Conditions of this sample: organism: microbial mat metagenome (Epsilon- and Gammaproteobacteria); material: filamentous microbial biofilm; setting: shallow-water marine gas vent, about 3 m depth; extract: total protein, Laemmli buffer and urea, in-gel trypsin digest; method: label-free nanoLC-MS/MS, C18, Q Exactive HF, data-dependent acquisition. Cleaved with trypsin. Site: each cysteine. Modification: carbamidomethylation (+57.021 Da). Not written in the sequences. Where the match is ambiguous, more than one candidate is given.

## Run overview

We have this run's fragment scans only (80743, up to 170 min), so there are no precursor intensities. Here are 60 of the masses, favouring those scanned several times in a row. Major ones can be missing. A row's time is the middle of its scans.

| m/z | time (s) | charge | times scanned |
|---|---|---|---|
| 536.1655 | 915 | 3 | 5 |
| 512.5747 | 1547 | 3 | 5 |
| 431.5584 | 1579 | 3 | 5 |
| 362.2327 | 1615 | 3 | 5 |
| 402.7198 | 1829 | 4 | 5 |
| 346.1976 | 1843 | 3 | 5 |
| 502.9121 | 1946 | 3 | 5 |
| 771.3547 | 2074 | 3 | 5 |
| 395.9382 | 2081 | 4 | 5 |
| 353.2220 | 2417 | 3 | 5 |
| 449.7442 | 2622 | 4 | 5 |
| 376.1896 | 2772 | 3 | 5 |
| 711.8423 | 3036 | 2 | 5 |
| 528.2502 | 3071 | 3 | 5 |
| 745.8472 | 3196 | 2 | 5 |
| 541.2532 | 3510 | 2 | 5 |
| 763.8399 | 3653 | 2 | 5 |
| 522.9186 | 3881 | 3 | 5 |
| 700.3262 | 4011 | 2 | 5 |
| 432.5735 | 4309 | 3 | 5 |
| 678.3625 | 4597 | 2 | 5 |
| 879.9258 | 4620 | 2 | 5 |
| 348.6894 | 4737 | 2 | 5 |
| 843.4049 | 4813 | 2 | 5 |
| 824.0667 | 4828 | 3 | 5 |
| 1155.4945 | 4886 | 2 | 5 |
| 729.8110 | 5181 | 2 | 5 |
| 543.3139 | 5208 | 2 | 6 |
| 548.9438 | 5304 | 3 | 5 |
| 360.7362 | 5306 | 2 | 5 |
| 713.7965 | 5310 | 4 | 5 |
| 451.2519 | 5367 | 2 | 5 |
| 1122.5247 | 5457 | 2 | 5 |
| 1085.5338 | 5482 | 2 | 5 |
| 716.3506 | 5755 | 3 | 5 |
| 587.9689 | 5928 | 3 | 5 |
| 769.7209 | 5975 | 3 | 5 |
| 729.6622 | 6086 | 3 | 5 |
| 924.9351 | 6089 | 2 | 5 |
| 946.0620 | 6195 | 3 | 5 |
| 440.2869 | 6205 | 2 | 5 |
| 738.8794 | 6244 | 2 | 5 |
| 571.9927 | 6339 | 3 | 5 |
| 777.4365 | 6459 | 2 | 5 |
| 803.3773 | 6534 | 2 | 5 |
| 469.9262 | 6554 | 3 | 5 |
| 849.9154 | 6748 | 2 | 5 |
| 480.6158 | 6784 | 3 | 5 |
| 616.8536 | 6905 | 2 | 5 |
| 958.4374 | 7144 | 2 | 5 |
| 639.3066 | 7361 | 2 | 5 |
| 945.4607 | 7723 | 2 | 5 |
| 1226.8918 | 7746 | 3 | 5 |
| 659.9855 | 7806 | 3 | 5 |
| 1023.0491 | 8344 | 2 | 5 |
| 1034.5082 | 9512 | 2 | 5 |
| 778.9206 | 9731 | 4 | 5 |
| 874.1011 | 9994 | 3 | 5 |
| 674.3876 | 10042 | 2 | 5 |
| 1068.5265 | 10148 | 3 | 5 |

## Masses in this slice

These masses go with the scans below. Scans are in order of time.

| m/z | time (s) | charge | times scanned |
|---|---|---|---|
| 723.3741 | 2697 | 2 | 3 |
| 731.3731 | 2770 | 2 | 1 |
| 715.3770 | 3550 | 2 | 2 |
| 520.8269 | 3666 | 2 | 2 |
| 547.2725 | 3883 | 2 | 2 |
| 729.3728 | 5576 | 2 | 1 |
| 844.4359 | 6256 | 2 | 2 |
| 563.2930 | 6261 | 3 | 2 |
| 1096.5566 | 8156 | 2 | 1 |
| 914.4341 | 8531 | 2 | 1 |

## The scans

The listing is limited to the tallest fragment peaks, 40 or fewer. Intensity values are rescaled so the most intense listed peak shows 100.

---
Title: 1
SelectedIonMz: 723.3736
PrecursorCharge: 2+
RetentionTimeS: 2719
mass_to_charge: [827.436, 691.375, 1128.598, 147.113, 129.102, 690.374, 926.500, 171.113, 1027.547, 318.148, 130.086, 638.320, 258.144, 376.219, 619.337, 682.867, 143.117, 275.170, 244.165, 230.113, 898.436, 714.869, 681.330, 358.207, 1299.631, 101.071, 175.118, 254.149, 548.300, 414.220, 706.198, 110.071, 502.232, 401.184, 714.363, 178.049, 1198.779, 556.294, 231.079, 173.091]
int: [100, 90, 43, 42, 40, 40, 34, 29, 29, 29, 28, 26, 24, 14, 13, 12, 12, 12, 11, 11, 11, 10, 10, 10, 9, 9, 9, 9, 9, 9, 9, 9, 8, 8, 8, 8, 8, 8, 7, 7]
Possible peptides: {"GLM[+15.9949]TTVHAATATQK": "near certain, 99%"}
Annotated peaks: 101.071: immonium Q | 110.071: immonium H | 129.102: y(1)-H2O | 130.086: y(1)-NH3 | 143.117: a(2) | 147.113: y(1) | 171.113: b(2) | 173.091: internal-AT | 230.113: internal-TQ | 254.149: b(3)-CH4SO | 258.144: y(2)-NH3 | 275.170: y(2) | 318.148: b(3) | 358.207: y(3)-H2O | 376.219: y(3) | 401.184: b(4)-H2O | 414.220: y(8)²⁺ | 502.232: b(5)-H2O | 548.300: y(5) | 556.294: y(11)-NH3²⁺ | 619.337: y(6) | 638.320: y(12)²⁺ | 690.374: y(7) | 691.375: precursor-CH4SO²⁺ | 714.363: precursor-H2O²⁺ | 714.869: precursor-H2O²⁺ isotope | 827.436: y(8) | 898.436: b(9) | 926.500: y(9) | 1027.547: y(10) | 1128.598: y(11) | 1299.631: b(13)

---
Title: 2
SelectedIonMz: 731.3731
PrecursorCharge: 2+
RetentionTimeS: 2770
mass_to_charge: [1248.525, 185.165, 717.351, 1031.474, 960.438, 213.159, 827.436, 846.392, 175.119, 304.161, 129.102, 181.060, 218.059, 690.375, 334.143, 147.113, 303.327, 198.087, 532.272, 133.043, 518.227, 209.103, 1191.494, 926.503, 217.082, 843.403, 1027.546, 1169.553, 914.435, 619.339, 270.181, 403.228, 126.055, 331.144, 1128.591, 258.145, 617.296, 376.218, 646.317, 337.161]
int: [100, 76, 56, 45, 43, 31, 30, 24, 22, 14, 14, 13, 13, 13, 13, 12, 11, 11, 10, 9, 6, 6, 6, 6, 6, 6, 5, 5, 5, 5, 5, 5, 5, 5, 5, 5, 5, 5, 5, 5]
Against scan 1, the neutral mass is about 16.00 Da heavier. The peaks in common include that scan's y(1), y(3), y(6), y(7), y(8), y(9), y(10) and y(11). Moved by the same mass, divided by the ion's charge: that scan's b(3) to 334.143, b(9) to 914.435, y(12)²⁺ to 646.317.
Possible peptides: {"GLM[+31.9898]TTVHAATATQK": "very likely, 90%"}
Annotated peaks: 129.102: y(1)-H2O | 147.113: y(1) | 258.145: y(2)-NH3 | 334.143: b(3) | 376.218: y(3) | 518.227: b(5)-H2O | 617.296: b(6)-H2O | 619.339: y(6) | 646.317: y(12)²⁺ | 690.375: y(7) | 827.436: y(8) | 843.403: b(8) | 914.435: b(9) | 926.503: y(9) | 1027.546: y(10) | 1128.591: y(11) | 1169.553: b(12)-H2O

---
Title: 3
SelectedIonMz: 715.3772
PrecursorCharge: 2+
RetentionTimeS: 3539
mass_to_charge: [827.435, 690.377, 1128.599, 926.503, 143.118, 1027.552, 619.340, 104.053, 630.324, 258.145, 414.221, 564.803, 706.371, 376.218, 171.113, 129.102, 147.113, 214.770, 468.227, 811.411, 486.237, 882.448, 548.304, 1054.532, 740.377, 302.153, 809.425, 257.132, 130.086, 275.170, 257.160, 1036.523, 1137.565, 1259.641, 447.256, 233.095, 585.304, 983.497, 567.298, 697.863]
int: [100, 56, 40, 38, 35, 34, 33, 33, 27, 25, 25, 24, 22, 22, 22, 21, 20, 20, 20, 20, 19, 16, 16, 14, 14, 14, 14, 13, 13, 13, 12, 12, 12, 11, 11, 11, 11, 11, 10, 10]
Relative to scan 1, this peptide measures about 15.99 Da lighter. The peaks in common include that scan's y(5), y(6), y(7), y(8), y(8)²⁺, y(9), y(10) and y(11). Moved by the same mass, divided by the ion's charge: scan 1's b(3) to 302.153, b(9) to 882.448, y(12)²⁺ to 630.324.
Possible peptides: {"GLMTTVHAATATQK": "near certain, 99%"}
Annotated peaks: 104.053: immonium M | 129.102: y(1)-H2O | 130.086: y(1)-NH3 | 143.118: a(2) | 147.113: y(1) | 171.113: b(2) | 233.095: internal-MT | 257.160: y(2)-H2O | 258.145: y(2)-NH3 | 275.170: y(2) | 302.153: b(3) | 376.218: y(3) | 414.221: y(8)²⁺ | 447.256: y(4) | 486.237: b(5)-H2O | 548.304: y(5) | 564.803: y(11)²⁺ | 585.304: b(6)-H2O | 619.340: y(6) | 630.324: y(12)²⁺ | 690.377: y(7) | 706.371: precursor-H2O²⁺ | 740.377: b(7) | 809.425: y(8)-H2O | 811.411: b(8) | 827.435: y(8) | 882.448: b(9) | 926.503: y(9) | 983.497: b(10) | 1027.552: y(10) | 1036.523: b(11)-H2O | 1054.532: b(11) | 1128.599: y(11) | 1137.565: b(12)-H2O | 1259.641: y(12)

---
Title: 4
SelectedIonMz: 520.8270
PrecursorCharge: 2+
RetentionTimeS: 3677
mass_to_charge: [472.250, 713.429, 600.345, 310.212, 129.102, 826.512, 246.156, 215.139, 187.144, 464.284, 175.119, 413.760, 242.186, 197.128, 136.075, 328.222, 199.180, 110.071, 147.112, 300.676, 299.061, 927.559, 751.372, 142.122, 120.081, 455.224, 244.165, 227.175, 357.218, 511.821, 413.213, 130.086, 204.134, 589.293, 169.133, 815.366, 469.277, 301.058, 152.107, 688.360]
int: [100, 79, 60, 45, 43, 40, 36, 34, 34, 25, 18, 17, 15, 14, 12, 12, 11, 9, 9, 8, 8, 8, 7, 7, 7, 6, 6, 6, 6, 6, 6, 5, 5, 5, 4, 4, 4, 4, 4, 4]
Possible peptides: {"LTILKPEAR": "toss-up, 50%", "LTLLKPEAR": "toss-up, 50%"}
Leucine and isoleucine cannot be told apart here.
Annotated peaks (top candidate): 175.119: y(1) | 187.144: a(2) | 197.128: b(2)-H2O | 199.180: internal-IL-CO | 215.139: b(2) | 227.175: internal-IL | 242.186: internal-LK | 246.156: y(2) | 300.676: y(5)²⁺ | 310.212: b(3)-H2O | 328.222: b(3) | 357.218: y(6)²⁺ | 413.760: y(7)²⁺ | 455.224: y(4)-NH3 | 464.284: y(8)²⁺ | 472.250: y(4) | 511.821: precursor-H2O²⁺ | 600.345: y(5) | 713.429: y(6) | 826.512: y(7) | 927.559: y(8)

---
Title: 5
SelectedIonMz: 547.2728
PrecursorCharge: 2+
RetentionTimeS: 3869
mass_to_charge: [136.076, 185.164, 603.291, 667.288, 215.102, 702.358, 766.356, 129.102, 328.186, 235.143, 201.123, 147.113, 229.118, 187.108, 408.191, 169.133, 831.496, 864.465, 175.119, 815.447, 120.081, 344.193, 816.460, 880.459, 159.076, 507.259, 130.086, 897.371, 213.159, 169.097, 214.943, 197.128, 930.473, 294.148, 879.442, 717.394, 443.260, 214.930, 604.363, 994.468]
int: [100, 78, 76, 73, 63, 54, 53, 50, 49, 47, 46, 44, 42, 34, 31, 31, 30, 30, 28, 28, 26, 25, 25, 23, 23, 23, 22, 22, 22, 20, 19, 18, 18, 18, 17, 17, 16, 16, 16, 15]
Possible peptides: {"VDLVCVNM[+15.9949]K": "near certain, 99%"}
Annotated peaks: 129.102: y(1)-H2O | 130.086: y(1)-NH3 | 147.113: y(1) | 187.108: a(2) | 215.102: b(2) | 294.148: y(2) | 328.186: b(3) | 344.193: y(3)-CH4SO | 408.191: y(3) | 443.260: y(4)-CH4SO | 507.259: y(4) | 603.291: y(5)-CH4SO | 667.288: y(5) | 702.358: y(6)-CH4SO | 766.356: y(6) | 815.447: y(7)-CH4SO | 879.442: y(7) | 930.473: y(8)-CH4SO | 994.468: y(8)

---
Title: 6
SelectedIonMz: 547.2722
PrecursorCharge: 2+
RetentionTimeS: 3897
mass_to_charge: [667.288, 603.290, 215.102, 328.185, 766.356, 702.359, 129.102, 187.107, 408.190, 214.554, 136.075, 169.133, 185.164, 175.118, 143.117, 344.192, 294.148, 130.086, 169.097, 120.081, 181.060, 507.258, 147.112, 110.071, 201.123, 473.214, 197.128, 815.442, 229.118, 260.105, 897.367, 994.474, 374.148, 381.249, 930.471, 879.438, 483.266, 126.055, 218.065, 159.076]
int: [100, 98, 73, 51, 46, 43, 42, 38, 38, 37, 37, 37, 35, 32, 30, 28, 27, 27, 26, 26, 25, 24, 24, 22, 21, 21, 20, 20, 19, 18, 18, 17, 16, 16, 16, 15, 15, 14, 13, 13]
Same precursor as scan 5 and at about the same time. Recurring here: scan 5's y(1), y(2), y(3), y(4), y(5), y(6), y(7) and y(8).
Possible peptides: {"VDLVCVNM[+15.9949]K": "near certain, 99%"}
Annotated peaks: 129.102: y(1)-H2O | 130.086: y(1)-NH3 | 147.112: y(1) | 187.107: a(2) | 215.102: b(2) | 294.148: y(2) | 328.185: b(3) | 344.192: y(3)-CH4SO | 374.148: internal-CVN | 408.190: y(3) | 473.214: internal-VCVN | 507.258: y(4) | 603.290: y(5)-CH4SO | 667.288: y(5) | 702.359: y(6)-CH4SO | 766.356: y(6) | 815.442: y(7)-CH4SO | 879.438: y(7) | 930.471: y(8)-CH4SO | 994.474: y(8)

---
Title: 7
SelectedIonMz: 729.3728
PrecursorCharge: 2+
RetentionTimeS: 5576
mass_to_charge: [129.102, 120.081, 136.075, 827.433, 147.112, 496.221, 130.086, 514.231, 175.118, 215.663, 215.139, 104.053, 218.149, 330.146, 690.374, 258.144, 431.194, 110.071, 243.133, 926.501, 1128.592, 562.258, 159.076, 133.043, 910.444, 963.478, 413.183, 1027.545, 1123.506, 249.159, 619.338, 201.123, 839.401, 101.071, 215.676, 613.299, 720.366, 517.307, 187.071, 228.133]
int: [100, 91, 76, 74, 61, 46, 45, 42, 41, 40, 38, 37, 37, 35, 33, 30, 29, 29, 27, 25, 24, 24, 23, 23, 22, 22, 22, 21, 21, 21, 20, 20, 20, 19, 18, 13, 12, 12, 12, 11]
Against scan 3, the neutral mass is about 27.99 Da heavier. Shared peaks include scan 3's y(1), y(6), y(7), y(8), y(9), y(10) and y(11). Moved by the same mass: that scan's b(3) to 330.146, b(8) to 839.401, b(9) to 910.444.
Possible peptides: {"[+27.9949]-GLMTTVHAATATQK": "very likely, 85%"}
Annotated peaks: 101.071: immonium Q | 104.053: immonium M | 110.071: immonium H | 129.102: y(1)-H2O | 130.086: y(1)-NH3 | 147.112: y(1) | 201.123: internal-TV | 258.144: y(2)-NH3 | 330.146: b(3) | 413.183: b(4)-H2O | 431.194: b(4) | 514.231: b(5)-H2O | 613.299: b(6)-H2O | 619.338: y(6) | 690.374: y(7) | 720.366: precursor-H2O²⁺ | 827.433: y(8) | 839.401: b(8) | 910.444: b(9) | 926.501: y(9) | 1027.545: y(10) | 1128.592: y(11)

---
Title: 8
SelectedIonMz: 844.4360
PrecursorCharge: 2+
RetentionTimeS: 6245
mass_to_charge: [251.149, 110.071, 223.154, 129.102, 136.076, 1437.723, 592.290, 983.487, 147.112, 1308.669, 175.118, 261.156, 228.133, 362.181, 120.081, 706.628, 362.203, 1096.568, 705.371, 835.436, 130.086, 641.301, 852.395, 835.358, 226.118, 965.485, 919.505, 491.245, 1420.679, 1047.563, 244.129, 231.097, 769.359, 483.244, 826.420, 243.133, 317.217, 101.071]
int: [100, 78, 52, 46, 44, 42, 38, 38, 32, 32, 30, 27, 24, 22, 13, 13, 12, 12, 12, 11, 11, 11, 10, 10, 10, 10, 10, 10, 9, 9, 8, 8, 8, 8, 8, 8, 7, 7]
Possible peptides: {"HLENFQTIITETNK": "near certain, 99%"}
Annotated peaks: 101.071: immonium Q | 110.071: immonium H | 120.081: immonium F | 129.102: y(1)-H2O | 130.086: y(1)-NH3 | 147.112: y(1) | 223.154: a(2) | 231.097: internal-TE | 243.133: internal-LE | 244.129: y(2)-NH3 | 251.149: b(2) | 261.156: y(2) | 362.181: b(3)-H2O | 362.203: y(3) | 483.244: b(8)-H2O²⁺ | 491.245: y(4) | 592.290: y(5) | 641.301: b(5) | 705.371: y(6) | 769.359: b(6) | 835.436: precursor-H2O²⁺ | 852.395: b(7)-H2O | 919.505: y(8) | 965.485: b(8)-H2O | 983.487: b(8) | 1047.563: y(9) | 1096.568: b(9) | 1308.669: y(11) | 1420.679: y(12)-NH3 | 1437.723: y(12)

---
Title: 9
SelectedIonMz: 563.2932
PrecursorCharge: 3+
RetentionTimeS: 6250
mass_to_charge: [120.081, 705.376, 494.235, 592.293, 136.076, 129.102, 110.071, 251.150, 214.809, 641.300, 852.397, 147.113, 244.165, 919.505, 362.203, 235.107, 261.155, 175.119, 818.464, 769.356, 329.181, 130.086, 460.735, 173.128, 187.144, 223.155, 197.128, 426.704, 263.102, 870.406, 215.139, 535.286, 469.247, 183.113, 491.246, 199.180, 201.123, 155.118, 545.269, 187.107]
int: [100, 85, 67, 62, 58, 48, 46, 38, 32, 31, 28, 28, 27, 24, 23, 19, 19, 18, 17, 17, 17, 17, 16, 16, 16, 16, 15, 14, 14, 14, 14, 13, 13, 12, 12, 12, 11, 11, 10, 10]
The same neutral mass as scan 8, at another charge and at about the same time. Recurring here: that scan's b(6), y(1), y(2), y(3), y(4), y(5), y(6) and y(8).
Possible peptides: {"HLENFQTIITETNK": "near certain, 99%"}
Annotated peaks: 110.071: immonium H | 120.081: immonium F | 129.102: y(1)-H2O | 130.086: y(1)-NH3 | 147.113: y(1) | 187.144: internal-TI-CO | 197.128: internal-TI-H2O | 215.139: internal-TI | 223.155: a(2) | 251.150: b(2) | 261.155: y(2) | 362.203: y(3) | 426.704: b(7)-H2O²⁺ | 491.246: y(4) | 494.235: b(4) | 592.293: y(5) | 641.300: b(5) | 705.376: y(6) | 769.356: b(6) | 818.464: y(7) | 852.397: b(7)-H2O | 870.406: b(7) | 919.505: y(8)

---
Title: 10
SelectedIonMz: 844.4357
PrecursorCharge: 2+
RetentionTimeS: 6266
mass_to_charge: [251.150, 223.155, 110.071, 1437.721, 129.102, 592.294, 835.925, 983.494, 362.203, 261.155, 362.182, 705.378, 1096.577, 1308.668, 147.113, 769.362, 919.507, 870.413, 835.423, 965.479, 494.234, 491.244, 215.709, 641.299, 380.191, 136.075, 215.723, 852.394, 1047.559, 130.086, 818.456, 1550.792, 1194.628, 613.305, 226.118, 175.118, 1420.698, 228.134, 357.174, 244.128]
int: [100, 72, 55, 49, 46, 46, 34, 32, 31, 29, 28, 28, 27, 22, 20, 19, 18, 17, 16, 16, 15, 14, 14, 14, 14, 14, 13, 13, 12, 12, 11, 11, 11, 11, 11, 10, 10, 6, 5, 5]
The same precursor as scan 8 and at about the same time. The peaks in common include scan 8's y(3), y(4), y(5), y(6), y(8), y(9), y(11) and y(12).
Possible peptides: {"HLENFQTIITETNK": "near certain, 99%"}
Annotated peaks: 110.071: immonium H | 129.102: y(1)-H2O | 130.086: y(1)-NH3 | 147.113: y(1) | 223.155: a(2) | 244.128: y(2)-NH3 | 251.150: b(2) | 261.155: y(2) | 357.174: internal-LEN | 362.182: b(3)-H2O | 362.203: y(3) | 380.191: b(3) | 491.244: y(4) | 494.234: b(4) | 592.294: y(5) | 613.305: a(5) | 641.299: b(5) | 705.378: y(6) | 769.362: b(6) | 818.456: y(7) | 835.423: precursor-H2O²⁺ | 835.925: precursor-NH3²⁺ | 852.394: b(7)-H2O | 870.413: b(7) | 919.507: y(8) | 965.479: b(8)-H2O | 983.494: b(8) | 1047.559: y(9) | 1096.577: b(9) | 1194.628: y(10) | 1308.668: y(11) | 1420.698: y(12)-NH3 | 1437.721: y(12) | 1550.792: y(13)

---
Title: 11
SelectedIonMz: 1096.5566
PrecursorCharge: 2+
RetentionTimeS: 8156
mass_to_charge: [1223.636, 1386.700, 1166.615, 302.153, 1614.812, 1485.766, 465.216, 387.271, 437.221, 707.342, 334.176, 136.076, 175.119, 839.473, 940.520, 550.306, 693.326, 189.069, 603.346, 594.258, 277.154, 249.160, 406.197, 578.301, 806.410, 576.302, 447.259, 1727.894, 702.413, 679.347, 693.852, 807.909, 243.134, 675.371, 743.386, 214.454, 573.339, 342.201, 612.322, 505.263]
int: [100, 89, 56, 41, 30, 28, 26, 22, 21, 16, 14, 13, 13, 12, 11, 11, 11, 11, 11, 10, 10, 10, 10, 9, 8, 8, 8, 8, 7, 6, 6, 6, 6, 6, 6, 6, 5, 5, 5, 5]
Possible peptides: {"MGLYIEVYGPETHVTDIVR": "near certain, 99%"}
Annotated peaks: 136.076: immonium Y | 175.119: y(1) | 189.069: b(2) | 243.134: internal-IE | 249.160: internal-LY-CO | 277.154: internal-LY | 302.153: b(3) | 334.176: internal-GLY | 342.201: internal-IEV | 387.271: y(3) | 406.197: internal-YIE | 437.221: a(4) | 447.259: internal-GLYI | 465.216: b(4) | 505.263: internal-YIEV | 550.306: a(5) | 578.301: b(5) | 603.346: y(5) | 612.322: y(11)²⁺ | 679.347: a(6) | 693.852: y(12)²⁺ | 702.413: y(6) | 707.342: b(6) | 743.386: y(13)²⁺ | 806.410: b(7) | 807.909: y(14)²⁺ | 839.473: y(7) | 940.520: y(8) | 1166.615: y(10) | 1223.636: y(11) | 1386.700: y(12) | 1485.766: y(13) | 1614.812: y(14) | 1727.894: y(15)

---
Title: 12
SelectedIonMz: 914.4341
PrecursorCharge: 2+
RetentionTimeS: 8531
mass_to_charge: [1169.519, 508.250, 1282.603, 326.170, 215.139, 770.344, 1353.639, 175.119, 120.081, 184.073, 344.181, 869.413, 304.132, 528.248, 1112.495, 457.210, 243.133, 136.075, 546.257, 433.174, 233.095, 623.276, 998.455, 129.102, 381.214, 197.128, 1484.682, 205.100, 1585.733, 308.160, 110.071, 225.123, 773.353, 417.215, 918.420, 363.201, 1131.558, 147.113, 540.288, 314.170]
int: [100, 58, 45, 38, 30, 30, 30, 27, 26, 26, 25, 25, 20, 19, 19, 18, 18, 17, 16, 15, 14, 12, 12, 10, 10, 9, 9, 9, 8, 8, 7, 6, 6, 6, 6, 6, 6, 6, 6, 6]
Possible peptides: {"EITMALGNEVFDGFER": "near certain, 99%"}
Annotated peaks: 120.081: immonium F | 175.119: y(1) | 205.100: internal-TM-CO | 215.139: a(2) | 225.123: b(2)-H2O | 233.095: internal-TM | 243.133: b(2) | 304.132: internal-TMA | 326.170: b(3)-H2O | 344.181: b(3) | 417.215: internal-ITMA | 457.210: b(4)-H2O | 508.250: y(4) | 528.248: b(5)-H2O | 546.257: b(5) | 623.276: y(5) | 770.344: y(6) | 869.413: y(7) | 998.455: y(8) | 1112.495: y(9) | 1169.519: y(10) | 1282.603: y(11) | 1353.639: y(12) | 1484.682: y(13) | 1585.733: y(14)

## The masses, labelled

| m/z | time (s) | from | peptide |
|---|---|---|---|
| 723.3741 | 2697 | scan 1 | GLM[+15.9949]TTVHAATATQK |
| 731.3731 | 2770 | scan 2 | GLM[+31.9898]TTVHAATATQK |
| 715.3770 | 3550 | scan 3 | GLMTTVHAATATQK |
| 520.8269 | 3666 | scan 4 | LTILKPEAR (I or L uncertain) |
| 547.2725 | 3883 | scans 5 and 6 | VDLVCVNM[+15.9949]K |
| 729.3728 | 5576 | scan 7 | [+27.9949]-GLMTTVHAATATQK |
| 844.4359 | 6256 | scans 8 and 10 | HLENFQTIITETNK |
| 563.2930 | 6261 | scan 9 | HLENFQTIITETNK |
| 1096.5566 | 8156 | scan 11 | MGLYIEVYGPETHVTDIVR |
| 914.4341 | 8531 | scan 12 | EITMALGNEVFDGFER |